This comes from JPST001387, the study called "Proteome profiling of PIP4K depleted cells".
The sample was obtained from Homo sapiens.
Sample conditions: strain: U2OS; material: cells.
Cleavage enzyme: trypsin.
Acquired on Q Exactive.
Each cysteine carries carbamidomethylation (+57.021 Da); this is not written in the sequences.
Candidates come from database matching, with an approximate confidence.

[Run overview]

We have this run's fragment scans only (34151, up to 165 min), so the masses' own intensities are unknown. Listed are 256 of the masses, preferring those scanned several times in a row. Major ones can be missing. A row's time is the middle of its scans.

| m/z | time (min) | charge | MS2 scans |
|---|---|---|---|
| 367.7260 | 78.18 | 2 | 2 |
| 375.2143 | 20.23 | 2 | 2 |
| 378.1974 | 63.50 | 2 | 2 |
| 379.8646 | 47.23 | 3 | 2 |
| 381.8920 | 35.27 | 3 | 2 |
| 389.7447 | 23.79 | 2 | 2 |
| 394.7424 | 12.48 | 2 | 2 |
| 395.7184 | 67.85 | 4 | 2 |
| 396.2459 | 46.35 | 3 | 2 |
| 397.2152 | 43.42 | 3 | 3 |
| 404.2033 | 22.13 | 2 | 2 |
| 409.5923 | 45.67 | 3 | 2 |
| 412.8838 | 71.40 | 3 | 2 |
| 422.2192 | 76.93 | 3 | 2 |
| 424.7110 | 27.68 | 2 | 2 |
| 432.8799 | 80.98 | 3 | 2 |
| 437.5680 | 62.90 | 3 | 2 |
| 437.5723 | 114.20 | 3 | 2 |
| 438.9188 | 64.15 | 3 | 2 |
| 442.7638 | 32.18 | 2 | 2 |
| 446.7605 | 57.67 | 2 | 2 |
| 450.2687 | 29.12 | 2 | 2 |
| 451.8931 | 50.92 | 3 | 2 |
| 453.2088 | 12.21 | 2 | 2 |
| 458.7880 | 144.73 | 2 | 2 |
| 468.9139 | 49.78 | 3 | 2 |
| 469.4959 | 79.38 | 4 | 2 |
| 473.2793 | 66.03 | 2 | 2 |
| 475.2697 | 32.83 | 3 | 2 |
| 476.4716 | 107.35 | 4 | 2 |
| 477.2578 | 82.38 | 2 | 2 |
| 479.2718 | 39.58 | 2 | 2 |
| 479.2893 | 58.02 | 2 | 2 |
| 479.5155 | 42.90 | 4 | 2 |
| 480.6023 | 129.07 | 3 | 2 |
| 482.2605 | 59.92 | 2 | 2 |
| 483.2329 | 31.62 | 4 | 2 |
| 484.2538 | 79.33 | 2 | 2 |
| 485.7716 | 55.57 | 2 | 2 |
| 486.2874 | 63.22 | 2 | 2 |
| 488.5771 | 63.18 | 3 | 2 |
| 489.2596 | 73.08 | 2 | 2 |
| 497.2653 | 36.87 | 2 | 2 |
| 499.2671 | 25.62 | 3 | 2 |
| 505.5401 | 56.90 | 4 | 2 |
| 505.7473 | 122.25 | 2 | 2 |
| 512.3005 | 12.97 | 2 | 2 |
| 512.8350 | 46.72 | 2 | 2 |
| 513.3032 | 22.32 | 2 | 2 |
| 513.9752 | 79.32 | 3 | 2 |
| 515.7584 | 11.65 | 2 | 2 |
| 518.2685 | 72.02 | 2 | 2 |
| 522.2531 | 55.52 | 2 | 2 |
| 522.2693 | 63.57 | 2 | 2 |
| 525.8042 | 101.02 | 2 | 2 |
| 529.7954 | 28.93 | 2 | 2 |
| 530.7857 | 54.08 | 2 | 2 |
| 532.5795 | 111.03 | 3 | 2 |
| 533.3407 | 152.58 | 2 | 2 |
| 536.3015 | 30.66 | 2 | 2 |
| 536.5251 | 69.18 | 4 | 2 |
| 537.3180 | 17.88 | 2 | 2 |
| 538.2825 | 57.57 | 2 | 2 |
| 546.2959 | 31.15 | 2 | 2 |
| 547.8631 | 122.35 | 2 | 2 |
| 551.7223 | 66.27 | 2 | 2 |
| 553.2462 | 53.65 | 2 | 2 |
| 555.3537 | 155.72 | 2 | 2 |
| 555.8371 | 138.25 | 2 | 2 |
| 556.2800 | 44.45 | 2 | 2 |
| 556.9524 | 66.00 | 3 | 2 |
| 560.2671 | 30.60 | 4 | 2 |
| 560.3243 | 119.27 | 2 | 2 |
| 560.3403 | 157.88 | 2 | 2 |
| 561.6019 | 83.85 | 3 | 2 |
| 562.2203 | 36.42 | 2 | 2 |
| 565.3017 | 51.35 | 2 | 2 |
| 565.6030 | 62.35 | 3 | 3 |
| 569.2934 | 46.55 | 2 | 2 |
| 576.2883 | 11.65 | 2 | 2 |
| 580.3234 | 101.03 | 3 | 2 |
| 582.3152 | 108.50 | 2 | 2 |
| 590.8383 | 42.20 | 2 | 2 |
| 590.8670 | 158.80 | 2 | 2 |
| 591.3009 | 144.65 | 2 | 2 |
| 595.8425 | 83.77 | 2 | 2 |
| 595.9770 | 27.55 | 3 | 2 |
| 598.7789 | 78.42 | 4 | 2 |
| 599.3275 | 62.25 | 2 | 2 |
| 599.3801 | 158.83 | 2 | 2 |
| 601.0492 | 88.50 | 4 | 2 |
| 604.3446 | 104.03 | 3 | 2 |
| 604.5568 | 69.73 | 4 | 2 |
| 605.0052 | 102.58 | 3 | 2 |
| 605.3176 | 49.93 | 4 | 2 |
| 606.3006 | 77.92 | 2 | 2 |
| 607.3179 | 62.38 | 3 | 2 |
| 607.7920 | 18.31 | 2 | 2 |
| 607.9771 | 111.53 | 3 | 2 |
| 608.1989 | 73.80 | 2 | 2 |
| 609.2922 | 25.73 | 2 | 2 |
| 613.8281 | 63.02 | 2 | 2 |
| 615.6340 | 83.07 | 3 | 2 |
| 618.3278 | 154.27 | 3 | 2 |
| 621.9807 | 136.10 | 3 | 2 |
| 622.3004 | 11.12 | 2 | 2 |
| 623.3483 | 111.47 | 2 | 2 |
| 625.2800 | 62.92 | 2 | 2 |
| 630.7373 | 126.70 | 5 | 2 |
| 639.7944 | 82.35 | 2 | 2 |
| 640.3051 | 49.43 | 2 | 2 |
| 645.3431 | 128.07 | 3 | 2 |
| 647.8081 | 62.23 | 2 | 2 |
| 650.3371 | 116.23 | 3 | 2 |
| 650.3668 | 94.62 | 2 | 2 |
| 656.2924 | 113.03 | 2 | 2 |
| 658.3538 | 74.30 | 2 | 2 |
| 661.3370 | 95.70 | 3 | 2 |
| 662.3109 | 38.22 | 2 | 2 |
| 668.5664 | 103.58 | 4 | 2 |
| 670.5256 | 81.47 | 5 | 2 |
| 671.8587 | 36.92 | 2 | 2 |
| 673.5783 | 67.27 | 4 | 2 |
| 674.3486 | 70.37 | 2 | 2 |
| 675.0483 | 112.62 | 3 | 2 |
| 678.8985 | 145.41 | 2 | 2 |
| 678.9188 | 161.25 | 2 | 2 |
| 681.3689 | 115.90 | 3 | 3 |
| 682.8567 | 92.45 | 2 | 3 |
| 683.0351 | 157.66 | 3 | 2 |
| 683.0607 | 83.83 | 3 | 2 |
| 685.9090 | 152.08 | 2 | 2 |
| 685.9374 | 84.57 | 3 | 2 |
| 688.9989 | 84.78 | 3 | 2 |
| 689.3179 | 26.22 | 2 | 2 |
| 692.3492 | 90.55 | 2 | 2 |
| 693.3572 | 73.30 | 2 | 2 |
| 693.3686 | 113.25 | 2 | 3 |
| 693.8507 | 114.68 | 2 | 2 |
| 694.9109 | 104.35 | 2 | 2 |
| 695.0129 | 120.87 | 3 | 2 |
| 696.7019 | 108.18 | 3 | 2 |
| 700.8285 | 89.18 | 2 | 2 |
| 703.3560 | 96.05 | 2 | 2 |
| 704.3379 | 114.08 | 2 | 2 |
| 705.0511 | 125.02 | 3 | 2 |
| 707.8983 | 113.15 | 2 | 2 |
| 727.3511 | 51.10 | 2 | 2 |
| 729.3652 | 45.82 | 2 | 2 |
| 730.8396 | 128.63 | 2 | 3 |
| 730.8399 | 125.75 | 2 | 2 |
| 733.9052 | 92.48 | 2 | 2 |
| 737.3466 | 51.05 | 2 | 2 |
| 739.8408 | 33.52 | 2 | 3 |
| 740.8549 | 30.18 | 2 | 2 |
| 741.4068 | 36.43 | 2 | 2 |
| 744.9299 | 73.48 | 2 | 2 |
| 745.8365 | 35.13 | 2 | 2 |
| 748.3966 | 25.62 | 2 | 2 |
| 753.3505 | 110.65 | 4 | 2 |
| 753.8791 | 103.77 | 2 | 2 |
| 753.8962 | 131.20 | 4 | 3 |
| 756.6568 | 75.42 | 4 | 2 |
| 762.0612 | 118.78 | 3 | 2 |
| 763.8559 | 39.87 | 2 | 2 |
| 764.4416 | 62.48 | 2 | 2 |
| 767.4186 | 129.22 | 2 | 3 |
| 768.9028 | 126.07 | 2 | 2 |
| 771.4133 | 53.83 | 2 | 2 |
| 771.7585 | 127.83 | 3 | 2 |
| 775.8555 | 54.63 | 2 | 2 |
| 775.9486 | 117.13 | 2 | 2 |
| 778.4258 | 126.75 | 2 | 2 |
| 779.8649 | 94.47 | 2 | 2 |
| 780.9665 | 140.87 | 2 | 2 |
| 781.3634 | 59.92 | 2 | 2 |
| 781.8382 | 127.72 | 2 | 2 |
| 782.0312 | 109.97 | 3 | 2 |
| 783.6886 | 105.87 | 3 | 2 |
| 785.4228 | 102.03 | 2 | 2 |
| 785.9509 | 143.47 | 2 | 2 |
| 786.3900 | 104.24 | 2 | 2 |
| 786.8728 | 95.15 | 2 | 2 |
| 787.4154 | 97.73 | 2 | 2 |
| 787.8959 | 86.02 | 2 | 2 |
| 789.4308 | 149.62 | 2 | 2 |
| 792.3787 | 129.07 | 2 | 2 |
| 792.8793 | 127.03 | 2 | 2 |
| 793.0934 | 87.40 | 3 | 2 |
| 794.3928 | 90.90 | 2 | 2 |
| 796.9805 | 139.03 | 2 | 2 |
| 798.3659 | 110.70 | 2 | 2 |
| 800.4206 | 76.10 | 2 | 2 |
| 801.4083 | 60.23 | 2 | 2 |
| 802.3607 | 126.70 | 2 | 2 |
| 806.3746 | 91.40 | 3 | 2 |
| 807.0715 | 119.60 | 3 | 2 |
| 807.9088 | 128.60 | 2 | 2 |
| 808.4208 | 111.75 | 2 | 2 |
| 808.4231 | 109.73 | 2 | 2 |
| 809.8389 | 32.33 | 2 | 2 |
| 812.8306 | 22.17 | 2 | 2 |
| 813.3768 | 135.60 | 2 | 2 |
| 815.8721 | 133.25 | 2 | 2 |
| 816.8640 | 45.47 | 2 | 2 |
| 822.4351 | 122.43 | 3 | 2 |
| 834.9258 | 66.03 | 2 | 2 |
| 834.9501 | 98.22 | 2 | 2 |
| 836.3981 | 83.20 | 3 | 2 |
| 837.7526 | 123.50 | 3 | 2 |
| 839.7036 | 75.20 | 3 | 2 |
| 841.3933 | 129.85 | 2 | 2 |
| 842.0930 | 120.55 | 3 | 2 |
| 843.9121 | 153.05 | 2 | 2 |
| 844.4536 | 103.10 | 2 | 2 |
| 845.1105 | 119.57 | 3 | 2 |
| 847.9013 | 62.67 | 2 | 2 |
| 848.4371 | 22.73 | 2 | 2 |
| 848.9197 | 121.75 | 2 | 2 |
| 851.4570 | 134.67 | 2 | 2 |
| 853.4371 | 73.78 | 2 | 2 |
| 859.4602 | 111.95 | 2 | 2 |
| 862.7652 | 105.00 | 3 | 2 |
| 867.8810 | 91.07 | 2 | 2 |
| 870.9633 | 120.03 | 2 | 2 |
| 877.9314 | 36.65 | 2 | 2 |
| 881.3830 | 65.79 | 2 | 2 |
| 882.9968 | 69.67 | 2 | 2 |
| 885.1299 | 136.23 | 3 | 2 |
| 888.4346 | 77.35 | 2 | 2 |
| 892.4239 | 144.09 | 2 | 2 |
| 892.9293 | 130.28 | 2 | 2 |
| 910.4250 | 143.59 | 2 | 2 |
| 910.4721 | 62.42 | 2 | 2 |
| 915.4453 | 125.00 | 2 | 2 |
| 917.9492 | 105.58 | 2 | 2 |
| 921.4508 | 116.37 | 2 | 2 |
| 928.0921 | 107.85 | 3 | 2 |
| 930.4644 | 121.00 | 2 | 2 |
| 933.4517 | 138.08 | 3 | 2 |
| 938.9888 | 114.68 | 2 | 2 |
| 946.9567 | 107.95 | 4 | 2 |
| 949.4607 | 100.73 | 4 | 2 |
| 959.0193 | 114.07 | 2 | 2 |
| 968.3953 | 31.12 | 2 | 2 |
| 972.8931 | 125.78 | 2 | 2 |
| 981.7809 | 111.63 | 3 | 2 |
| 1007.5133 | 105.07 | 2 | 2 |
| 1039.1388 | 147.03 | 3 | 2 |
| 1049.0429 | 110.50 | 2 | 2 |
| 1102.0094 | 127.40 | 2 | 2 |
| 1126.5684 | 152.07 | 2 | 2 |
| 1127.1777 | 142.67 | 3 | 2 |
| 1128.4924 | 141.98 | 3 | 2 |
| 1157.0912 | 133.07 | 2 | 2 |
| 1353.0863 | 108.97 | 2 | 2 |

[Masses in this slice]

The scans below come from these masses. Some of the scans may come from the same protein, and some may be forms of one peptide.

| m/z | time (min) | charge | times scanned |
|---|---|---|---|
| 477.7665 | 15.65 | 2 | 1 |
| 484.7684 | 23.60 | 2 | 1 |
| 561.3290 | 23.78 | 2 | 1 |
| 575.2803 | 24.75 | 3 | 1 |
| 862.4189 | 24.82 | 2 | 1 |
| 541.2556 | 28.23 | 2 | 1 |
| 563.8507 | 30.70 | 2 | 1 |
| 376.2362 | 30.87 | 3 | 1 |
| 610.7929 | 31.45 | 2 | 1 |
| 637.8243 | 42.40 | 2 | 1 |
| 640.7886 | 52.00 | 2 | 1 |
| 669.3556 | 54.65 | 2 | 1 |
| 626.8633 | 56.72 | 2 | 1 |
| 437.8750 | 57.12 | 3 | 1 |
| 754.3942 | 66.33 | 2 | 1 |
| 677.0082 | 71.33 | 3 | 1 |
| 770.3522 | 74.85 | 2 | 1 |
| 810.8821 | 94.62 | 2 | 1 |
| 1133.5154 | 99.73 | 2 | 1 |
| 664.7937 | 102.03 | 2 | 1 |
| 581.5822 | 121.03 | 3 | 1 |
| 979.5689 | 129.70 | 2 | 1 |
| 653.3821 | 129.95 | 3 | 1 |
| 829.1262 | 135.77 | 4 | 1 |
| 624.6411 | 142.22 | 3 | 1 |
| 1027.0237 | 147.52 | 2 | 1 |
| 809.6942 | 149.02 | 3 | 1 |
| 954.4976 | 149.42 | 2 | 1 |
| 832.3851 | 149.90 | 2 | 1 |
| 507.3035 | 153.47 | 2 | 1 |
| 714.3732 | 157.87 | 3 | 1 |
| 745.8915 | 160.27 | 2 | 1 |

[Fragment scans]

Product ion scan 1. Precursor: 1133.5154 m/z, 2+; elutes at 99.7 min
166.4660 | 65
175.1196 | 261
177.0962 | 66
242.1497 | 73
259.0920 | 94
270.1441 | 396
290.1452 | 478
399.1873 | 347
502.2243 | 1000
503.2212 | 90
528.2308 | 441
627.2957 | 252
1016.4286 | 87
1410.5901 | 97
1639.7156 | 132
Match: [Acetyl]-AGVEEVAASGSHLNGDLDPDDR
How sure: 90%
Fragment assignments: y1 at 175.1196; a3 at 242.1497; int EE at 259.0920; b3 at 270.1441; y2 at 290.1452; b4 at 399.1873; y4 at 502.2243; b5 at 528.2308; b6 at 627.2957; y9 at 1016.4286; y16 at 1639.7156

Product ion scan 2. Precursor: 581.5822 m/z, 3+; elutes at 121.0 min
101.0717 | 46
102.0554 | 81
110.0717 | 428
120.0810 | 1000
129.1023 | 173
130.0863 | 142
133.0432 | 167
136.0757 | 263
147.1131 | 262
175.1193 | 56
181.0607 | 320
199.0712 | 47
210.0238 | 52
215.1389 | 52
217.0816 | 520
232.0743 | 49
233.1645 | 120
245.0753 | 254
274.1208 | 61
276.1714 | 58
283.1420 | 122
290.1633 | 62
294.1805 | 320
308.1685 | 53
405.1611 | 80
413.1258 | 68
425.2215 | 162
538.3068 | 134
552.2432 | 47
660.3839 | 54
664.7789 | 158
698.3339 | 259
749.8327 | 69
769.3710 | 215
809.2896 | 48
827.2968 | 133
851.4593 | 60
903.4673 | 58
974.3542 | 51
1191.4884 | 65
Match: DEGLHCDFACLMFK
How sure: 99%
Fragment assignments: imm. E at 102.0554; imm. H at 110.0717; imm. F at 120.0810; y1-H2O at 129.1023; y1-NH3 at 130.0863; imm. C(cam) at 133.0432; y1 at 147.1131; a2 at 217.0816; int AC at 232.0743; b2 at 245.0753; int CL at 274.1208; y2-H2O at 276.1714; y2 at 294.1805; int GLH at 308.1685; int CLM at 405.1611; int HCD at 413.1258; y3 at 425.2215; y4 at 538.3068; b5 at 552.2432; y10++ at 664.7789; y5 at 698.3339; y12++ at 749.8327; y6 at 769.3710; b7-H2O at 809.2896; b7 at 827.2968; b8 at 974.3542; y9 at 1191.4884

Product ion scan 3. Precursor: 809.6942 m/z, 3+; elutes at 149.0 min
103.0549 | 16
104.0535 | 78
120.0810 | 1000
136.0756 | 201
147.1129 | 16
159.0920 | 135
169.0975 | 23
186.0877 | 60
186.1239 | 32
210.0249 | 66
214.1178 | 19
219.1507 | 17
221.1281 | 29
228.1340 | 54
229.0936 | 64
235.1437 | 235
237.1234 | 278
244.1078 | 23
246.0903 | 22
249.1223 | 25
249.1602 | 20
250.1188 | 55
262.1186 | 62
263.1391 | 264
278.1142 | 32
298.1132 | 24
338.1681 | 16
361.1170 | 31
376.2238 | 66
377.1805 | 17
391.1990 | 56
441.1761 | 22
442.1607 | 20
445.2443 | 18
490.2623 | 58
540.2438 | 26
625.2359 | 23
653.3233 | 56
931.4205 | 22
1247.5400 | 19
Match: VYINYYDMNAANVGWNNSTFA
How sure: 90%
Fragment assignments: imm. M at 104.0535; imm. F at 120.0810; imm. Y at 136.0756; imm. W at 159.0920; int NA at 186.0877; int NV-CO at 186.1239; int NV at 214.1178; int TF-CO at 221.1281; int IN at 228.1340; int NN at 229.0936; a2 at 235.1437; y2 at 237.1234; int GW at 244.1078; int MN at 246.0903; int TF at 249.1223; int NY-CO at 250.1188; b2 at 263.1391; int NY at 278.1142; y3 at 338.1681; int DMN at 361.1170; b3 at 376.2238; int YIN at 391.1990; int NYY at 441.1761; int YYD at 442.1607; b4 at 490.2623; b5 at 653.3233; b7 at 931.4205; b10 at 1247.5400

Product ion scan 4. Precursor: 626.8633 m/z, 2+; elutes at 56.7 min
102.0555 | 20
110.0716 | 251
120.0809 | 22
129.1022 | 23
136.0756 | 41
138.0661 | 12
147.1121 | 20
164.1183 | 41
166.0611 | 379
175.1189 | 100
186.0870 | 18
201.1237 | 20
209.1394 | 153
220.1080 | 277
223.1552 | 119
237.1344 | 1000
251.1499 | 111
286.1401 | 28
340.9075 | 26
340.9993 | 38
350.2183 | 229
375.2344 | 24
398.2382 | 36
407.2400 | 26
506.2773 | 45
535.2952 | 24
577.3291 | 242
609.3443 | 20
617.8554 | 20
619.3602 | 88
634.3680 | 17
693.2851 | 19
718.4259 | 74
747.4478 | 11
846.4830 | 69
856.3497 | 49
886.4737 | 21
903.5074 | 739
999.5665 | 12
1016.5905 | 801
Match: VHIGQVIMSIR
How sure: 99%
Fragment assignments: imm. H at 110.0716; y1 at 175.1189; int GQ at 186.0870; int SI at 201.1237; a2 at 209.1394; int HI-CO at 223.1552; b2 at 237.1344; int HI at 251.1499; b3 at 350.2183; y3 at 375.2344; int IGQV at 398.2382; b4 at 407.2400; y4 at 506.2773; b5 at 535.2952; y10++ at 577.3291; parent-H2O++ at 617.8554; y5 at 619.3602; b6 at 634.3680; y6 at 718.4259; b7 at 747.4478; y7 at 846.4830; y8-NH3 at 886.4737; y8 at 903.5074; y9-NH3 at 999.5665; y9 at 1016.5905

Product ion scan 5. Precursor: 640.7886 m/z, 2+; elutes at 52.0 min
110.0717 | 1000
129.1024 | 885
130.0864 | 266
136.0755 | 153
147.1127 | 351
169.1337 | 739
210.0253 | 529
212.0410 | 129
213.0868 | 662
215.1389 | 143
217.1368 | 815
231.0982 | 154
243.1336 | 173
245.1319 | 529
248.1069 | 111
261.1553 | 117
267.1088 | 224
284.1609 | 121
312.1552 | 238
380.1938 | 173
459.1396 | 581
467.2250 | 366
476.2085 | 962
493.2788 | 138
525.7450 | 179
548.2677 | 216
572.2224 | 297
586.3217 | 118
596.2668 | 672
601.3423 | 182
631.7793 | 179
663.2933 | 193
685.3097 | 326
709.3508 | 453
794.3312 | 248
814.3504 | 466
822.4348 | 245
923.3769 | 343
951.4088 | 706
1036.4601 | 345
Match: no reliable match

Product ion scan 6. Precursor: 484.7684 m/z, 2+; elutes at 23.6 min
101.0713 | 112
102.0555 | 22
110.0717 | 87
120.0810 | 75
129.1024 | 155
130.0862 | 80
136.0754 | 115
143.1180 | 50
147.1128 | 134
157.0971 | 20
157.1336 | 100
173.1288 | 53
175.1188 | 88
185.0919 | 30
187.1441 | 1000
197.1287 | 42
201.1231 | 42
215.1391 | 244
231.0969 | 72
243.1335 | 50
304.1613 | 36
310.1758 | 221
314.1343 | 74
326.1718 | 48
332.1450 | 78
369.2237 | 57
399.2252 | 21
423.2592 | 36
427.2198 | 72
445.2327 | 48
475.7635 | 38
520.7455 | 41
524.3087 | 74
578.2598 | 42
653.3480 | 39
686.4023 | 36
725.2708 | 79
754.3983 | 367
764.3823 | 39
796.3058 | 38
Match: TLTETIYK
How sure: 99%
Fragment assignments: imm. E at 102.0555; y1-H2O at 129.1024; y1-NH3 at 130.0862; imm. Y at 136.0754; y1 at 147.1128; a2 at 187.1441; b2-H2O at 197.1287; b2 at 215.1391; int TE at 231.0969; y2 at 310.1758; int TET-H2O at 314.1343; int TET at 332.1450; y3 at 423.2592; b4-H2O at 427.2198; b4 at 445.2327; parent-H2O++ at 475.7635; y4 at 524.3087; y5 at 653.3480; y6 at 754.3983

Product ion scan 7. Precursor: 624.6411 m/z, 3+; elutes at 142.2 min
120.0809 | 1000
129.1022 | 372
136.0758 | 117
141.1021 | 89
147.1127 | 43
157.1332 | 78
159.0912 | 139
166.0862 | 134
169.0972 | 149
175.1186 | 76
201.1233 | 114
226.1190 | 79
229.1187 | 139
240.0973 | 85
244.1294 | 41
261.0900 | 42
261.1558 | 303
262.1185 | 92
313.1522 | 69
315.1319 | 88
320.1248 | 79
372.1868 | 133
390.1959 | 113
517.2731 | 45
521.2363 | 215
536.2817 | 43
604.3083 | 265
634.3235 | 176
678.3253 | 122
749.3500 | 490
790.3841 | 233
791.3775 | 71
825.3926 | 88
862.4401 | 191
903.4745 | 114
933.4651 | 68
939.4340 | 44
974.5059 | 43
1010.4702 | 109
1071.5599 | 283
Match: MKGFDVFNALDLMENK
How sure: 99%
Fragment assignments: imm. F at 120.0809; y1-H2O at 129.1022; y1 at 147.1127; int LD-CO at 201.1233; int LD at 229.1187; y2-NH3 at 244.1294; int ME at 261.0900; y2 at 261.1558; int FN at 262.1185; int GFD at 320.1248; y3-H2O at 372.1868; y3 at 390.1959; y4 at 521.2363; y5 at 634.3235; b6 at 678.3253; y6 at 749.3500; b7 at 825.3926; y7 at 862.4401; y8 at 933.4651; b8 at 939.4340; b9 at 1010.4702

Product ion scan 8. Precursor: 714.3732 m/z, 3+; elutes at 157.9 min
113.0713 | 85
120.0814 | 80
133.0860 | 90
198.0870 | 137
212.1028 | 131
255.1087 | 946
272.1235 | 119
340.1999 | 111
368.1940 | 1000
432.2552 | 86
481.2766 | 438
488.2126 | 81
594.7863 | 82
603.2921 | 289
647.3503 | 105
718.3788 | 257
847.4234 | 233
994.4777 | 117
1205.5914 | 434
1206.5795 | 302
Match: [Carbamyl]-PGGLLLGDVAPNFEANTTVGR
How sure: 90%
Fragment assignments: a1 at 113.0713; imm. F at 120.0814; b2 at 198.0870; int PN at 212.1028; b3 at 255.1087; int GDV at 272.1235; a4 at 340.1999; b4 at 368.1940; y4 at 432.2552; b5 at 481.2766; int PNFE at 488.2126; y11-NH3++ at 594.7863; y11++ at 603.2921; y6 at 647.3503; y7 at 718.3788; y8 at 847.4234; y9 at 994.4777; y11 at 1205.5914

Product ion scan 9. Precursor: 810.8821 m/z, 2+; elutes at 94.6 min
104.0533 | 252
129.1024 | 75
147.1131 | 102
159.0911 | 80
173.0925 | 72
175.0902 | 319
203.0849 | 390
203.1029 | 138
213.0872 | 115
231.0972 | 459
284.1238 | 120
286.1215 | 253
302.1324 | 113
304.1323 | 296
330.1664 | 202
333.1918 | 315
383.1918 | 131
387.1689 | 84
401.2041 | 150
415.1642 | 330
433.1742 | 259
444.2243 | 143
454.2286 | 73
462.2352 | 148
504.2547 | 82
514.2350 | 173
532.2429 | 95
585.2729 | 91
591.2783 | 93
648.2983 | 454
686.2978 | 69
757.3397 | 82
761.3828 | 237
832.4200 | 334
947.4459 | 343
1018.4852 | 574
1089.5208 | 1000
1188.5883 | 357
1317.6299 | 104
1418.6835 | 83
Match: MATEVAADALGEEWK
How sure: 99%
Fragment assignments: imm. M at 104.0533; y1-H2O at 129.1024; y1 at 147.1131; imm. W at 159.0911; int AT at 173.0925; a2 at 175.0902; b2 at 203.0849; int TE-CO at 203.1029; int TE-H2O at 213.0872; int TE at 231.0972; int ATE-H2O at 284.1238; b3-H2O at 286.1215; int ATE at 302.1324; b3 at 304.1323; int TEV at 330.1664; y2 at 333.1918; int ATEV at 401.2041; b4-H2O at 415.1642; b4 at 433.1742; y3-H2O at 444.2243; y3 at 462.2352; b5-H2O at 514.2350; b5 at 532.2429; b6-H2O at 585.2729; y4 at 591.2783; y5 at 648.2983; y6 at 761.3828; y7 at 832.4200; y8 at 947.4459; y9 at 1018.4852; y10 at 1089.5208; y11 at 1188.5883; y12 at 1317.6299; y13 at 1418.6835

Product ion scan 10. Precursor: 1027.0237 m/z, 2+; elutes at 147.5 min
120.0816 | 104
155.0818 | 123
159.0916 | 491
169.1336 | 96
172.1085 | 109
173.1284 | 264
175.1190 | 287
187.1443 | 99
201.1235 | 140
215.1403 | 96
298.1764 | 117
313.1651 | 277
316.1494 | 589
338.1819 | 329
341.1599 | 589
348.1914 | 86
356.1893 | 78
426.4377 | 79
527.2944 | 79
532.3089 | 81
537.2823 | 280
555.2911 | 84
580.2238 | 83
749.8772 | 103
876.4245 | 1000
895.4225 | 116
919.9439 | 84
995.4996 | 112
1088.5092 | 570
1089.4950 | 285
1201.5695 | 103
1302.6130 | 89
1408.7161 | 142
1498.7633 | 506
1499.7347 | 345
Match: TLPGWPVTLPDPGMSLTDR
How sure: 90%
Fragment assignments: int PG at 155.0818; imm. W at 159.0916; int VT-CO at 173.1284; y1 at 175.1190; a2 at 187.1443; int VT at 201.1235; b2 at 215.1403; int PVT at 298.1764; int PGW at 341.1599; a5 at 527.2944; b5-H2O at 537.2823; b5 at 555.2911; y14++ at 749.8772; y8 at 876.4245; y17++ at 919.9439; y10 at 1088.5092; y11 at 1201.5695; y12 at 1302.6130; y14 at 1498.7633

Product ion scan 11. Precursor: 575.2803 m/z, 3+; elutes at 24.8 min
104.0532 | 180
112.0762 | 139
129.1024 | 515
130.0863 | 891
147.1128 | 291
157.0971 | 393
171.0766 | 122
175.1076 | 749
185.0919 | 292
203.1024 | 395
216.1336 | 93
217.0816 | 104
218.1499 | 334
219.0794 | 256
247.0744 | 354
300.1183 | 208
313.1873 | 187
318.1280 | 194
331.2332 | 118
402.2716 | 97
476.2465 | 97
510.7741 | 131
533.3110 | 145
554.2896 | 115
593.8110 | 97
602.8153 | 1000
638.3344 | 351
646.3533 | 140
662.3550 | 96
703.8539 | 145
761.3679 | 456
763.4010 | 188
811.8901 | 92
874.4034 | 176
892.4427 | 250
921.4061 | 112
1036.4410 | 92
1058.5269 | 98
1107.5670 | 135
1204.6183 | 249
Match: TTDMAPSKETEMALAK
How sure: 99%
Fragment assignments: imm. M at 104.0532; y1-H2O at 129.1024; y1-NH3 at 130.0863; y1 at 147.1128; a2 at 175.1076; b2-H2O at 185.0919; b2 at 203.1024; int SK at 216.1336; int TD at 217.0816; y2 at 218.1499; int DM-CO at 219.0794; int DM at 247.0744; b3-H2O at 300.1183; int PSK at 313.1873; b3 at 318.1280; y3 at 331.2332; y4 at 402.2716; y9++ at 510.7741; y5 at 533.3110; y10++ at 554.2896; y11-H2O++ at 593.8110; y11++ at 602.8153; y12++ at 638.3344; y6 at 662.3550; y13++ at 703.8539; y14++ at 761.3679; y7 at 763.4010; y15++ at 811.8901; y8 at 892.4427; y10 at 1107.5670; y11 at 1204.6183

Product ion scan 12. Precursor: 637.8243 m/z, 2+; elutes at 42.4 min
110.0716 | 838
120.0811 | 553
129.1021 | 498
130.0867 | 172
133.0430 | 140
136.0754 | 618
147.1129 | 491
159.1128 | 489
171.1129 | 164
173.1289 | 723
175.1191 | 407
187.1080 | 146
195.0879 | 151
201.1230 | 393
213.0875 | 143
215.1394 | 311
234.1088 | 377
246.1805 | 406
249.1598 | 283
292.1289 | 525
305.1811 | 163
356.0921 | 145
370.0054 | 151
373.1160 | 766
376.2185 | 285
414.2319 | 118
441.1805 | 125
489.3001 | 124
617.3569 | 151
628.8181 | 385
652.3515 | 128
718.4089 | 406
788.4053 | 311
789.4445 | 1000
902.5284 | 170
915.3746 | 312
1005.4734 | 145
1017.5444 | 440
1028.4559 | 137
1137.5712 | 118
Match: CPDIATQLAGTK
How sure: 99%
Fragment assignments: y1-H2O at 129.1021; y1-NH3 at 130.0867; a1 at 133.0430; y1 at 147.1129; y3 at 305.1811; b3 at 373.1160; y4 at 376.2185; int IATQ at 414.2319; y5 at 489.3001; y6 at 617.3569; parent-H2O++ at 628.8181; y7 at 718.4089; y8 at 789.4445; y9 at 902.5284; y10 at 1017.5444

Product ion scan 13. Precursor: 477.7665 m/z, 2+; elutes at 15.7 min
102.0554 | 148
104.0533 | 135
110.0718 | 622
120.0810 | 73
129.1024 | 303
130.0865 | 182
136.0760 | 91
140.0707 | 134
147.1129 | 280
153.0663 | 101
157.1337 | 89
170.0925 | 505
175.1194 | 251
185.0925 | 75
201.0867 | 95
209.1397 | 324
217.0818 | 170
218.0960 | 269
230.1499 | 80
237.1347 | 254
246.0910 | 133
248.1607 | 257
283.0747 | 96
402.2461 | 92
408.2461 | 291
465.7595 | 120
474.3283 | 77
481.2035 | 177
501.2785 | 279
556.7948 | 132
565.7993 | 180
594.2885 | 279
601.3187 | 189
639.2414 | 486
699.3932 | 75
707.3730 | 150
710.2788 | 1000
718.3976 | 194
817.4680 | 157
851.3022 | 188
Match: HVEDLLTK
How sure: 99%
Fragment assignments: imm. E at 102.0554; imm. H at 110.0718; y1-H2O at 129.1024; y1-NH3 at 130.0865; y1 at 147.1129; a2 at 209.1397; y2-H2O at 230.1499; b2 at 237.1347; y2 at 248.1607; y4 at 474.3283; b4 at 481.2035; b5 at 594.2885; b6 at 707.3730; y6 at 718.3976; y7 at 817.4680

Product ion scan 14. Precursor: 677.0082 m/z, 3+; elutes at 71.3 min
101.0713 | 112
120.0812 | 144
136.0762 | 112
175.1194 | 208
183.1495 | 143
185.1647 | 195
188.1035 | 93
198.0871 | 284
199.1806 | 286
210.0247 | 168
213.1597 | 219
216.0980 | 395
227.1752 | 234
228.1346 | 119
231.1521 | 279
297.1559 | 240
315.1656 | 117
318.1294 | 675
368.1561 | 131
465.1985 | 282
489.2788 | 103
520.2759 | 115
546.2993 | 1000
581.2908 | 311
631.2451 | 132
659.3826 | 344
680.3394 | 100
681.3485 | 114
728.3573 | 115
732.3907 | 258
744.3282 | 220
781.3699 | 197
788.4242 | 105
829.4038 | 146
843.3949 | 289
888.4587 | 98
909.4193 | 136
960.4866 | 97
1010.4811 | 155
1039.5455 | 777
Match: SQHYDLVLNGNEIGGGSIR
How sure: 99%
Fragment assignments: imm. Q at 101.0713; imm. Y at 136.0762; y1 at 175.1194; a2 at 188.1035; b2-H2O at 198.0871; b2 at 216.0980; int IGG at 228.1346; y5 at 489.2788; y6 at 546.2993; b5 at 631.2451; y7 at 659.3826; b6 at 744.3282; y8 at 788.4242; b7 at 843.3949
Likely also present: NTVPITFPSSYK, charge 2, m/z 677.36; its peaks: b3 at 315.1656; y5 at 581.2908; y6 at 728.3573; y7 at 829.4038; y9 at 1039.5455

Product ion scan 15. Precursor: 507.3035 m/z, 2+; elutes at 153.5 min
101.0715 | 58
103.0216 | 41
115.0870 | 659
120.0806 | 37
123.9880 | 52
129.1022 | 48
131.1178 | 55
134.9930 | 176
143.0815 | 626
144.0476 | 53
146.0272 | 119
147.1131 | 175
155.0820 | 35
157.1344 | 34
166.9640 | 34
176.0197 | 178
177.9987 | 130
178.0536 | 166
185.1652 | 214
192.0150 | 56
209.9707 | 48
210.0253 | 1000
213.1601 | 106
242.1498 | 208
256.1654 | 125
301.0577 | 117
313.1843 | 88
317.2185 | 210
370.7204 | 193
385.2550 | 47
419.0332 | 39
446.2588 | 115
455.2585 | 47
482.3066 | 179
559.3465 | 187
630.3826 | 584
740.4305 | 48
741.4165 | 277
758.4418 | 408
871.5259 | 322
Match: [Carbamyl]-VLQALEGLK
How sure: 80%
Fragment assignments: imm. Q at 101.0715; a1 at 115.0870; y1-H2O at 129.1022; b1 at 143.0815; y1 at 147.1131; int LQ at 242.1498; b2 at 256.1654; y3 at 317.2185; y7-H2O++ at 370.7204; y4 at 446.2588; b4 at 455.2585; y5 at 559.3465; y6 at 630.3826; y7-H2O at 740.4305; y7-NH3 at 741.4165; y7 at 758.4418; y8 at 871.5259

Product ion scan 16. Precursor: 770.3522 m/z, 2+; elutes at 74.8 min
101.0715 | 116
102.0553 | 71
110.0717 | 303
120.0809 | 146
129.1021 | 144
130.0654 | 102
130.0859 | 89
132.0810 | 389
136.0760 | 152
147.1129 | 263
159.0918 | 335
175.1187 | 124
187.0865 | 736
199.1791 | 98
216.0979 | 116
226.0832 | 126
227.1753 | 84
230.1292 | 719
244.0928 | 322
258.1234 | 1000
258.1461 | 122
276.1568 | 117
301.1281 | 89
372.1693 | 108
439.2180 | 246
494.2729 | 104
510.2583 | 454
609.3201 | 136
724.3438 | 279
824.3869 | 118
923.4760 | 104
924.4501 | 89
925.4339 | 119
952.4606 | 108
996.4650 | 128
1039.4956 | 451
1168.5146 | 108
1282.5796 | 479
Match: AWNESDLDVAYEK
How sure: 99%
Fragment assignments: imm. E at 102.0553; y1-H2O at 129.1021; y1-NH3 at 130.0859; imm. Y at 136.0760; y1 at 147.1129; imm. W at 159.0918; int NE-CO at 216.0979; int NE-H2O at 226.0832; a2 at 230.1292; int NE at 244.0928; b2 at 258.1234; y2-H2O at 258.1461; y2 at 276.1568; int WN at 301.1281; b3 at 372.1693; y3 at 439.2180; y4 at 510.2583; y5 at 609.3201; y6 at 724.3438; y8 at 952.4606; y9 at 1039.4956; y10 at 1168.5146; y11 at 1282.5796

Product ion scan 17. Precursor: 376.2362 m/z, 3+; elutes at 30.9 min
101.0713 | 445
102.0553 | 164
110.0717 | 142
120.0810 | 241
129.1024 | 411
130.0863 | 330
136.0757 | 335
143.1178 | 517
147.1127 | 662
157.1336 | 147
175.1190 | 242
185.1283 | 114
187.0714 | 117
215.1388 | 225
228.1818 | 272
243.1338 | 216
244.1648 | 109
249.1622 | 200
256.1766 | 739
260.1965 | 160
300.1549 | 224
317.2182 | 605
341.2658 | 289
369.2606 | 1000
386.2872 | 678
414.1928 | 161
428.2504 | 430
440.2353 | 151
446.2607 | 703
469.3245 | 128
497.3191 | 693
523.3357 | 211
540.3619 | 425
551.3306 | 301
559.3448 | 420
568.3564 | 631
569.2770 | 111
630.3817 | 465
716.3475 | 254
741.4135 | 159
Match: RVLQALEGLK
How sure: 99%
Fragment assignments: imm. Q at 101.0713; imm. E at 102.0553; b2-NH3++ at 120.0810; y1-H2O at 129.1024; y1-NH3 at 130.0863; y1 at 147.1127; int AL-CO at 157.1336; int AL at 185.1283; int EG at 187.0714; int LE-CO at 215.1388; a2 at 228.1818; int LE at 243.1338; b4++ at 249.1622; b2 at 256.1766; y2 at 260.1965; int LEG at 300.1549; y3 at 317.2182; a3 at 341.2658; b3 at 369.2606; y4-H2O at 428.2504; y4 at 446.2607; a4 at 469.3245; b4 at 497.3191; a5 at 540.3619; b5-NH3 at 551.3306; y5 at 559.3448; b5 at 568.3564; y6 at 630.3817; y7-NH3 at 741.4135

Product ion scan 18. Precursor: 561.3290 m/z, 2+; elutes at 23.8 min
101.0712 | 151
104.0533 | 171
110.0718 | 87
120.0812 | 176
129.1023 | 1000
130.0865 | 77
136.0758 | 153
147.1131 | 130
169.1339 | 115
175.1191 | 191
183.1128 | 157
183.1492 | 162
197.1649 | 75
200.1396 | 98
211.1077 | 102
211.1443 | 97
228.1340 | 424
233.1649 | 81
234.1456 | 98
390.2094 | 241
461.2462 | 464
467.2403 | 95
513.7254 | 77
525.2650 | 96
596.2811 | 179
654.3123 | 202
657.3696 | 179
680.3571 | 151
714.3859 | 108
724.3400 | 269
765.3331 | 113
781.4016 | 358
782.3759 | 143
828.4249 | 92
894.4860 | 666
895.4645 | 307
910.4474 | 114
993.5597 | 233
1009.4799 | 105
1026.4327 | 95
Match: KVITMFVQR
How sure: 99%
Fragment assignments: imm. Q at 101.0712; imm. M at 104.0533; imm. F at 120.0812; y1 at 175.1191; b2-NH3 at 211.1443; y5 at 680.3571; y6 at 781.4016; y7 at 894.4860; y8 at 993.5597

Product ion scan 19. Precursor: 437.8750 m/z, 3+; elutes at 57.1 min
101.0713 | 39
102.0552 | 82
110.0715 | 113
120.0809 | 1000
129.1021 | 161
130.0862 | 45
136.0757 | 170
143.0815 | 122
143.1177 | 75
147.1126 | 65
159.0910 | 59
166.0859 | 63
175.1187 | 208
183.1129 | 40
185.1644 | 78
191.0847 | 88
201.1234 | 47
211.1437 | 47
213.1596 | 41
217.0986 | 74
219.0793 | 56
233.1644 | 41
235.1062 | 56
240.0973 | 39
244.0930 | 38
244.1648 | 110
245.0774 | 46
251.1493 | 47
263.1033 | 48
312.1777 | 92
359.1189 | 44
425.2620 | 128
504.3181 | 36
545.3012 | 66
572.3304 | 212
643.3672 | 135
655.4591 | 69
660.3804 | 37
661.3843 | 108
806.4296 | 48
Match: FDENYAFLHR
How sure: 99%
Fragment assignments: imm. E at 102.0552; imm. H at 110.0715; imm. F at 120.0809; imm. Y at 136.0757; y1 at 175.1187; a2 at 235.1062; int EN at 244.0930; int DE at 245.0774; int LH at 251.1493; b2 at 263.1033; y2 at 312.1777; int DEN at 359.1189; y3 at 425.2620; y4 at 572.3304; y5 at 643.3672; y6 at 806.4296

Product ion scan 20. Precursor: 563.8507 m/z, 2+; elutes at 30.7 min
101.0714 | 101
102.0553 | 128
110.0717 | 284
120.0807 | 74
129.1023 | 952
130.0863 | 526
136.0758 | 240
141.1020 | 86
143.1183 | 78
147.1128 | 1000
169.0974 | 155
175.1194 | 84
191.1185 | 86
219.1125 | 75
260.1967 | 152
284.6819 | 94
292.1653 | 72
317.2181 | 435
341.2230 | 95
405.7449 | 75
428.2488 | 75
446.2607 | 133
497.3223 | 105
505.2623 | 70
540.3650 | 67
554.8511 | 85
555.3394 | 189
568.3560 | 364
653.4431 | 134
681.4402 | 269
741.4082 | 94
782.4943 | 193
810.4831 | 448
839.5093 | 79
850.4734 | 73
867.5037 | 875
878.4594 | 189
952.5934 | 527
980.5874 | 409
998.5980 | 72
The same neutral mass as scan 17, at another charge and at about the same time. Shared peaks include scan 17's b4, b5, y1, y2, y3 and y4.
Match: RVLQALEGLK
How sure: 99%
Fragment assignments: imm. Q at 101.0714; imm. E at 102.0553; y1-H2O at 129.1023; y1-NH3 at 130.0863; y1 at 147.1128; y2 at 260.1967; b5++ at 284.6819; y3 at 317.2181; b6++ at 341.2230; b7++ at 405.7449; y4-H2O at 428.2488; y4 at 446.2607; b4 at 497.3223; a5 at 540.3650; parent-NH3++ at 555.3394; b5 at 568.3560; a6 at 653.4431; b6 at 681.4402; y7-NH3 at 741.4082; b7 at 810.4831; a8 at 839.5093; b8-NH3 at 850.4734; b8 at 867.5037; a9 at 952.5934; b9 at 980.5874

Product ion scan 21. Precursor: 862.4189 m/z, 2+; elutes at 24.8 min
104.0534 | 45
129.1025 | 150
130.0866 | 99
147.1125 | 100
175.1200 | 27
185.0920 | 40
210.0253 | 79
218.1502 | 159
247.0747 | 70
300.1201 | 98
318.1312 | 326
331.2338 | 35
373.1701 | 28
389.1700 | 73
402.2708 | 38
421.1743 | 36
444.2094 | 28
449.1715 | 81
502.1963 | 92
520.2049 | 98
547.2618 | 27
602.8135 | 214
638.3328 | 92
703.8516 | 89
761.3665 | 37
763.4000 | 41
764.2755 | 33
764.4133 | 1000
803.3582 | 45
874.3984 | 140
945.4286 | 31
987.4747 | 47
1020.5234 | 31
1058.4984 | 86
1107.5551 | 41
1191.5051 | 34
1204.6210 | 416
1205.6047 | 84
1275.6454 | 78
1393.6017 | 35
The same neutral mass as scan 11, at another charge and at about the same time. Recurring here: that scan's y4, y7, y10, y11, y11++, y12++, y13++ and y14++.
Match: TTDMAPSKETEMALAK
How sure: 99%
Fragment assignments: imm. M at 104.0534; y1-H2O at 129.1025; y1-NH3 at 130.0866; y1 at 147.1125; b2-H2O at 185.0920; y2 at 218.1502; int DM at 247.0747; b3-H2O at 300.1201; b3 at 318.1312; y3 at 331.2338; y4 at 402.2708; a4 at 421.1743; b4 at 449.1715; b5-H2O at 502.1963; b5 at 520.2049; y11++ at 602.8135; y12++ at 638.3328; y13++ at 703.8516; y14++ at 761.3665; y7 at 763.4000; y10 at 1107.5551; b11 at 1191.5051; y11 at 1204.6210; y12 at 1275.6454; b13 at 1393.6017

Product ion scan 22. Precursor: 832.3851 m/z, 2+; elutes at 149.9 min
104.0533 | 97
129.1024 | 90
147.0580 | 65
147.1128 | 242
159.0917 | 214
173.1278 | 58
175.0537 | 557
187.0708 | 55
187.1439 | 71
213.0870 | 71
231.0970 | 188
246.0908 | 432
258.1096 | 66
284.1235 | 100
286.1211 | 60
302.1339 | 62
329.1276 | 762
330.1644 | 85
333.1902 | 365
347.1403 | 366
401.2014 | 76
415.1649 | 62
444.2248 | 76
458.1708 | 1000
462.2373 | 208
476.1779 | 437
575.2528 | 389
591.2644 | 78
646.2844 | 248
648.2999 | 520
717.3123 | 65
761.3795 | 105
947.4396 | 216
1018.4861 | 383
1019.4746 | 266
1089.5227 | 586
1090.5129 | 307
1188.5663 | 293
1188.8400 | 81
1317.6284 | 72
Relative to scan 9, the neutral mass is about 43.01 Da heavier. Recurring here: scan 9's y3, y5, y6, y8, y9, y10, y11 and y12. Shifted by that mass: that scan's b2 to 246.0908, b3 to 347.1403, b4 to 476.1779, b5 to 575.2528.
Match: [Carbamyl]-MATEVAADALGEEWK
How sure: 90%
Fragment assignments: imm. M at 104.0533; y1-H2O at 129.1024; a1 at 147.0580; y1 at 147.1128; imm. W at 159.0917; b1 at 175.0537; int AD at 187.0708; int TE-H2O at 213.0870; int TE at 231.0970; b2 at 246.0908; int AAD at 258.1096; int ATE-H2O at 284.1235; int ATE at 302.1339; b3-H2O at 329.1276; int TEV at 330.1644; y2 at 333.1902; b3 at 347.1403; int ATEV at 401.2014; y3-H2O at 444.2248; b4-H2O at 458.1708; y3 at 462.2373; b4 at 476.1779; b5 at 575.2528; b6 at 646.2844; y5 at 648.2999; b7 at 717.3123; y6 at 761.3795; y8 at 947.4396; y9 at 1018.4861; y10 at 1089.5227; y11 at 1188.5663; y12 at 1317.6284

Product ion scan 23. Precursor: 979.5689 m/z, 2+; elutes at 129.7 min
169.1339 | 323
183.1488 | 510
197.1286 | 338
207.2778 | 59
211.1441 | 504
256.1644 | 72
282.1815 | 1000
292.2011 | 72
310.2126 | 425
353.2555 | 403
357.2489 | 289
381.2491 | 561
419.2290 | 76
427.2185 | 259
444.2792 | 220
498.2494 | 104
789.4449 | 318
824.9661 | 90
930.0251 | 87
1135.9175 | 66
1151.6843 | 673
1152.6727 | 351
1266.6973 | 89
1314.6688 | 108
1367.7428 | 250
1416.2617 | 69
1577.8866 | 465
Match: VPLAPITDPQQLQLSPLK
How sure: 99%
Fragment assignments: a2 at 169.1339; int PL-CO at 183.1488; b2 at 197.1286; int PL at 211.1441; int PLA at 282.1815; b3-H2O at 292.2011; b3 at 310.2126; a4 at 353.2555; y3 at 357.2489; b4 at 381.2491; int PITD at 427.2185; y4 at 444.2792; y14++ at 789.4449; y15++ at 824.9661; y17++ at 930.0251; y10 at 1151.6843; y11 at 1266.6973; y12 at 1367.7428; y14 at 1577.8866

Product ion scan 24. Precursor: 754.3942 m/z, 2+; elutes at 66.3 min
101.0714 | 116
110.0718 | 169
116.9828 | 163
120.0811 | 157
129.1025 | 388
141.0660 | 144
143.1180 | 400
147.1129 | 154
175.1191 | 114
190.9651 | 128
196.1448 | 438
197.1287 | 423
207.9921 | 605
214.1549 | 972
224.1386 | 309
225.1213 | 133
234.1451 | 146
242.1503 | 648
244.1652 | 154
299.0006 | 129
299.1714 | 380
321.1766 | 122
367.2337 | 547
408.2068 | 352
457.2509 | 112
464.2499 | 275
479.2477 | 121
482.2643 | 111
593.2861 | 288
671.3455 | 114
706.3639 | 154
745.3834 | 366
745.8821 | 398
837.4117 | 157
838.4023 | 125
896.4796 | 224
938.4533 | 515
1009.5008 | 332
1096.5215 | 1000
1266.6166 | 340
Match: QLGISATMLNASSSK
How sure: 99%
Fragment assignments: a1 at 101.0714; y1-H2O at 129.1025; y1 at 147.1129; a2 at 214.1549; b2-H2O at 224.1386; b2-NH3 at 225.1213; y2 at 234.1451; b2 at 242.1503; b3 at 299.1714; y3 at 321.1766; y4 at 408.2068; y5 at 479.2477; b5-NH3 at 482.2643; y6 at 593.2861; y7 at 706.3639; parent-H2O++ at 745.3834; parent-NH3++ at 745.8821; y8 at 837.4117; y9 at 938.4533; y10 at 1009.5008; y11 at 1096.5215; y13 at 1266.6166

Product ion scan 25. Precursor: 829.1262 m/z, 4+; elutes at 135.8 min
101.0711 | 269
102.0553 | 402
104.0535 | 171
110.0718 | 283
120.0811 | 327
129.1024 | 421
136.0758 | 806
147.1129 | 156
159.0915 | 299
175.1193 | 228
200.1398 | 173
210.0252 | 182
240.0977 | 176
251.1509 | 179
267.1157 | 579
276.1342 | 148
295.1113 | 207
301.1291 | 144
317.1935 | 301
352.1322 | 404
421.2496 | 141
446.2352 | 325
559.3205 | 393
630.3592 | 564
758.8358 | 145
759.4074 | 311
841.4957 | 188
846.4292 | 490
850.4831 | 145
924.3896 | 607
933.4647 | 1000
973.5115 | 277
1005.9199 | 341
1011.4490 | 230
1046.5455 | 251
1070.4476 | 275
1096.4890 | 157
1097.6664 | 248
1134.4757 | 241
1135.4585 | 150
Match: AKVDEFPLCGHM[Dioxidation]VSDEYEQLSSEALEAAR
How sure: 75%
Fragment assignments: imm. Q at 101.0711; imm. E at 102.0553; imm. M at 104.0535; imm. H at 110.0718; imm. F at 120.0811; imm. Y at 136.0758; y1 at 175.1193; b2 at 200.1398; y3 at 317.1935; y4 at 446.2352; y5 at 559.3205; y6 at 630.3592; b13++ at 758.8358; y7 at 759.4074; y8 at 846.4292; b16++ at 924.3896; y9 at 933.4647; b17++ at 1005.9199; y10 at 1046.5455; b18++ at 1070.4476; b19++ at 1134.4757

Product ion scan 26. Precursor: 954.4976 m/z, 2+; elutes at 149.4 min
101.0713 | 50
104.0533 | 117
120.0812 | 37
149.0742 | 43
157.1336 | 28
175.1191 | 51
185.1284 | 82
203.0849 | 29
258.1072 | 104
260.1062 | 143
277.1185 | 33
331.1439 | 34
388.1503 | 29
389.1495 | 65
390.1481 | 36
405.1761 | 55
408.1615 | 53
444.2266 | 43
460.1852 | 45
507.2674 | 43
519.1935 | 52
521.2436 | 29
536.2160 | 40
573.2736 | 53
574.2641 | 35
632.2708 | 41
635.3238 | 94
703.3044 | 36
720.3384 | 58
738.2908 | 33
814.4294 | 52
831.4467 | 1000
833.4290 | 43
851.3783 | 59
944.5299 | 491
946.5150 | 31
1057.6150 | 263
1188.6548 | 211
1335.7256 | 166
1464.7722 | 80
Match: LAMQEFMILPVGAANFR
How sure: 99%
Fragment assignments: imm. Q at 101.0713; imm. M at 104.0533; imm. F at 120.0812; a2 at 157.1336; y1 at 175.1191; b2 at 185.1284; int AM at 203.0849; int QE at 258.1072; int MQ at 260.1062; int EF at 277.1185; int AMQ at 331.1439; int MQE at 389.1495; int EFM-H2O at 390.1481; int QEF at 405.1761; int EFM at 408.1615; b4 at 444.2266; int AMQE at 460.1852; y4 at 507.2674; int EFMI at 521.2436; int MQEF at 536.2160; b5 at 573.2736; y6 at 635.3238; b6 at 720.3384; y8 at 831.4467; b7 at 851.3783; y9 at 944.5299; y10 at 1057.6150; y11 at 1188.6548; y12 at 1335.7256; y13 at 1464.7722

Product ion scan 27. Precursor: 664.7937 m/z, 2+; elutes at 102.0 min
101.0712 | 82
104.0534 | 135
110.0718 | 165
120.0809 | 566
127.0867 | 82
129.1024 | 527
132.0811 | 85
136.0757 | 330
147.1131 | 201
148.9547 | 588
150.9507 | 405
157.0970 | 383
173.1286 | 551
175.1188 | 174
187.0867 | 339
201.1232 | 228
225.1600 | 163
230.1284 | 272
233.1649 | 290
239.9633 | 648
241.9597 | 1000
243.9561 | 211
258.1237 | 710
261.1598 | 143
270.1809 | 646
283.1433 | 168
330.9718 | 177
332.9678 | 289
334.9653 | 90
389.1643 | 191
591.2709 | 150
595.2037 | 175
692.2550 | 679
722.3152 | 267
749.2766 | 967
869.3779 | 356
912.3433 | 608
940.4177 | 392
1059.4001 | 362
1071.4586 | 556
Match: AWMAFMSEAER
How sure: 99%
Fragment assignments: imm. M at 104.0534; imm. F at 120.0809; y1 at 175.1188; a2 at 230.1284; b2 at 258.1237; b3 at 389.1643; y5 at 591.2709; y6 at 722.3152; y7 at 869.3779; y8 at 940.4177; y9 at 1071.4586

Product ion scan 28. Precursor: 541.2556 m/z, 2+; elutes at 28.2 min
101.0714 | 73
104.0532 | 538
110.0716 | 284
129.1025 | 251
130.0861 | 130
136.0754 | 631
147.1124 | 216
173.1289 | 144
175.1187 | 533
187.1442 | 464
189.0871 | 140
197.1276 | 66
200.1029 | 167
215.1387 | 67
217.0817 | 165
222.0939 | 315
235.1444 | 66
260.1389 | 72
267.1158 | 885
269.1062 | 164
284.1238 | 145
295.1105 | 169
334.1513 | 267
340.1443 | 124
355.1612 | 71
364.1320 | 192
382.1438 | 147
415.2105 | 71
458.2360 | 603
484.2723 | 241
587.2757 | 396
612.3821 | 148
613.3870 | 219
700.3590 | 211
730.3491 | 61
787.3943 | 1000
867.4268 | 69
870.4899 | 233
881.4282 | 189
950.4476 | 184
Match: MYSIEPADR
How sure: 90%
Fragment assignments: imm. M at 104.0532; imm. Y at 136.0754; y1 at 175.1187; a2 at 267.1158; int PAD at 284.1238; b2 at 295.1105; b3-H2O at 364.1320; b3 at 382.1438; y4 at 458.2360; y5 at 587.2757; y6 at 700.3590; y7 at 787.3943; y8 at 950.4476

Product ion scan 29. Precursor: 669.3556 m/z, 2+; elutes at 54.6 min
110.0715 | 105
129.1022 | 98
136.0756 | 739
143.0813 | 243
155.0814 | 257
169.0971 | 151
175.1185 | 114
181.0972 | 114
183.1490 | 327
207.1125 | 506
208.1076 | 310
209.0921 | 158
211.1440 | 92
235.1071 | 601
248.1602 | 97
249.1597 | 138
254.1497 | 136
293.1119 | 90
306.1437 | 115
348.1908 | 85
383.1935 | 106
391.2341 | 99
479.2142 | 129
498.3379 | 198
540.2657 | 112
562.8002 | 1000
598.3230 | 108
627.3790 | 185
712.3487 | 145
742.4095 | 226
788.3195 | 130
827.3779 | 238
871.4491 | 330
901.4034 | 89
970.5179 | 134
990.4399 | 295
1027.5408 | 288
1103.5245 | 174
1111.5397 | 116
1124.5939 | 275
Match: AAAPGVEDEPLLR
How sure: 99%
Fragment assignments: b2 at 143.0813; y1 at 175.1185; int PGV at 254.1497; int PGVE at 383.1935; y4 at 498.3379; y10++ at 562.8002; y11++ at 598.3230; y5 at 627.3790; y6 at 742.4095; y7 at 871.4491; y8 at 970.5179; y9 at 1027.5408; y10 at 1124.5939
Likely also present: YALYDATYETK, charge 2, m/z 669.31; its peaks: b2 at 235.1071; y2 at 248.1602; b3 at 348.1908; y4 at 540.2657; y6 at 712.3487; y7 at 827.3779; y8 at 990.4399; y9 at 1103.5245

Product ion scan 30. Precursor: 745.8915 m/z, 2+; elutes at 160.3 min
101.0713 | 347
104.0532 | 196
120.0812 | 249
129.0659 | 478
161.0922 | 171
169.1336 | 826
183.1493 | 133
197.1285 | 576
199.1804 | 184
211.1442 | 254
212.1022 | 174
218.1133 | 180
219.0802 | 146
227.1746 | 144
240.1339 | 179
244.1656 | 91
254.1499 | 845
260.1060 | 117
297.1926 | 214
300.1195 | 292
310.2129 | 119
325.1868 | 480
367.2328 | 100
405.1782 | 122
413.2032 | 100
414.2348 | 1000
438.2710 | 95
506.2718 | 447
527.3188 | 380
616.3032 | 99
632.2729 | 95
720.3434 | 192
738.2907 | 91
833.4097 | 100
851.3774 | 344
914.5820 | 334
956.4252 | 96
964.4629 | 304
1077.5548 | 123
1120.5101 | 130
Against scan 26, the neutral mass is about 417.21 Da lighter. Recurring here: that scan's b6 and b7. Moved by the same mass: scan 26's y6 to 218.1133 (y3 here), y8 to 414.2348 (y5 here), y9 to 527.3188 (y6 here).
Match: LAMQEFMILPVGAA
How sure: 90%
Fragment assignments: imm. Q at 101.0713; imm. M at 104.0532; imm. F at 120.0812; y2 at 161.0922; y3 at 218.1133; int PVG at 254.1499; int LPV at 310.2129; int PVGA at 325.1868; int LPVG at 367.2328; int QEF at 405.1782; y5 at 414.2348; y6 at 527.3188; b6 at 720.3434; b7 at 851.3774; b8 at 964.4629; b9 at 1077.5548

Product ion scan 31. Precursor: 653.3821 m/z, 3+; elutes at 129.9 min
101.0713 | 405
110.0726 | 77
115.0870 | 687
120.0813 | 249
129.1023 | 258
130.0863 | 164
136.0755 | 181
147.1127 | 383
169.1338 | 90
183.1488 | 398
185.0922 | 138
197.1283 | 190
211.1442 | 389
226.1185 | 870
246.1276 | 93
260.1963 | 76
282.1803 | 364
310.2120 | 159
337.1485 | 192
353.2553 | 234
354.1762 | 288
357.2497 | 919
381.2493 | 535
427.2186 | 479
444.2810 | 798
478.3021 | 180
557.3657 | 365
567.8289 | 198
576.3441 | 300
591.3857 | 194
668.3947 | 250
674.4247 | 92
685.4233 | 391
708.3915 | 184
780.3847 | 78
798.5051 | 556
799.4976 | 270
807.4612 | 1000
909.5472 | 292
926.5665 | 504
The same neutral mass as scan 23, in a different charge state and at about the same time. Shared peaks include that scan's b2, b3, b4, y3 and y4.
Match: VPLAPITDPQQLQLSPLK
How sure: 99%
Fragment assignments: imm. Q at 101.0713; y1-H2O at 129.1023; y1-NH3 at 130.0863; y1 at 147.1127; a2 at 169.1338; int PL-CO at 183.1488; int SP at 185.0922; b2 at 197.1283; int PL at 211.1442; int PQ at 226.1185; y2 at 260.1963; int PLA at 282.1803; b3 at 310.2120; a4 at 353.2553; int PQQ at 354.1762; y3 at 357.2497; b4 at 381.2493; int PITD at 427.2186; y4 at 444.2810; b5 at 478.3021; y5 at 557.3657; y10-NH3++ at 567.8289; y10++ at 576.3441; b6 at 591.3857; y6-NH3 at 668.3947; b7-H2O at 674.4247; y6 at 685.4233; y7 at 798.5051; b8 at 807.4612; y8-NH3 at 909.5472; y8 at 926.5665

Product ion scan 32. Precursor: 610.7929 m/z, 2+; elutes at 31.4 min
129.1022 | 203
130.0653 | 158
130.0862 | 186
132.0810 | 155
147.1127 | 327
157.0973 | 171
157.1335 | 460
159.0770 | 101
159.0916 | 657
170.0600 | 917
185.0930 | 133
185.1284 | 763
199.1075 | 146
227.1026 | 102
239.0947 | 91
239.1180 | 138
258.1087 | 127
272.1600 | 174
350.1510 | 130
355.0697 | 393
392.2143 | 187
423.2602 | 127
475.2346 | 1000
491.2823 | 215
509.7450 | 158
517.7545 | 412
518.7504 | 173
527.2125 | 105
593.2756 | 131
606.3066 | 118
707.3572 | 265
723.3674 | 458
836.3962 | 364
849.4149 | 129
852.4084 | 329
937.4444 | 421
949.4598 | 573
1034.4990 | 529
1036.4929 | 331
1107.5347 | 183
Match: WPTETDVSSAK
How sure: 99%
Fragment assignments: y1-H2O at 129.1022; y1-NH3 at 130.0862; y1 at 147.1127; imm. W at 159.0916; y4 at 392.2143; y5 at 491.2823; y10++ at 517.7545; y6 at 606.3066; y7 at 707.3572; y8 at 836.3962; y9 at 937.4444; y10 at 1034.4990
Likely also present: IASPEGQDYLK, charge 2, m/z 610.81; its peaks: b2 at 185.1284; b3 at 272.1600; y3 at 423.2602; y6 at 723.3674; y7 at 852.4084; y8 at 949.4598; y9 at 1036.4929; y10 at 1107.5347

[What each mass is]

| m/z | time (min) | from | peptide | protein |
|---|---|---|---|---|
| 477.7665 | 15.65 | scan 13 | HVEDLLTK | TPR |
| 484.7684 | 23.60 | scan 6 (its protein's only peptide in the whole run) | TLTETIYK | MEPCE (rests on one peptide) |
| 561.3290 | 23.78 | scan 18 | KVITMFVQR | XRCC5 |
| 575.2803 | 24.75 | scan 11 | TTDMAPSKETEMALAK | MAP4 |
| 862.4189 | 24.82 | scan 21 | TTDMAPSKETEMALAK | MAP4 |
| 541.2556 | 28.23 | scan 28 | MYSIEPADR | UBA6 |
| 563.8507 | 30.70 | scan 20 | RVLQALEGLK | RPS19 |
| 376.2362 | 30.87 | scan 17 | RVLQALEGLK | RPS19 |
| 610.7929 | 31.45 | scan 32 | WPTETDVSSAK | MAP4 |
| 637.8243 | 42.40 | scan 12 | CPDIATQLAGTK | GSS |
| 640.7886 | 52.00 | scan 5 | unassigned | - |
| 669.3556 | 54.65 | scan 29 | AAAPGVEDEPLLR | RRM2 |
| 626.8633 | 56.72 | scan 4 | VHIGQVIMSIR | RPL10 (or a close relative) |
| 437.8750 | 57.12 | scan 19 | FDENYAFLHR | APOBEC3B |
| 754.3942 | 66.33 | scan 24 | QLGISATMLNASSSK | RECQL |
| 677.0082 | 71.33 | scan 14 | SQHYDLVLNGNEIGGGSIR | DARS2 |
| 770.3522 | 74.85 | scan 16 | AWNESDLDVAYEK | PPP1R13L |
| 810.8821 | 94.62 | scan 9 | MATEVAADALGEEWK | RPS6 |
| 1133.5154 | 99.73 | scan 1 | [Acetyl]-AGVEEVAASGSHLNGDLDPDDR | METAP2 |
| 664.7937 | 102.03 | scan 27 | AWMAFMSEAER | PACSIN2 |
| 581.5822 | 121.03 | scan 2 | DEGLHCDFACLMFK | RRM2 |
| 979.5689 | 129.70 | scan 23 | VPLAPITDPQQLQLSPLK | RRM2 |
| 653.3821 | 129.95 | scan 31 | VPLAPITDPQQLQLSPLK | RRM2 |
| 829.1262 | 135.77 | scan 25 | AKVDEFPLCGHM[Dioxidation]VSDEYEQLSSEALEAAR (uncertain) | RPL10, if the peptide is right |
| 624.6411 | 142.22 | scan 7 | MKGFDVFNALDLMENK | NMT1 |
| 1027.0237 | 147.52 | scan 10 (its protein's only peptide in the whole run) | TLPGWPVTLPDPGMSLTDR | IRF3 (rests on one peptide) |
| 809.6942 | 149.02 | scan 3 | VYINYYDMNAANVGWNNSTFA | MIF |
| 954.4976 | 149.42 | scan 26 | LAMQEFMILPVGAANFR | ENO1 |
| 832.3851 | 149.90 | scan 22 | [Carbamyl]-MATEVAADALGEEWK | RPS6 |
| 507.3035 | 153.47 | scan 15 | [Carbamyl]-VLQALEGLK (uncertain) | RPS19, if the peptide is right |
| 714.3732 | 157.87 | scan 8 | [Carbamyl]-PGGLLLGDVAPNFEANTTVGR | PRDX6 |
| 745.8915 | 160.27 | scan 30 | LAMQEFMILPVGAA | ENO1 |

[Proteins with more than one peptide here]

- Scans 2, 23, 29 and 31: 3 peptides of Ribonucleoside-diphosphate reductase subunit M2 (RRM2, P31350). These scans cover residues 6-23, 62-74 and 265-278 of its 389 residues.
- Scans 11, 21 and 32: 2 peptides of Microtubule-associated protein 4 (MAP4, P27816). These scans cover residues 247-262 and 322-332 of its 1152 residues.
- Scans 26 and 30: 2 peptides of Alpha-enolase (ENO1, P06733). These scans cover residues 163-179 of its 434 residues.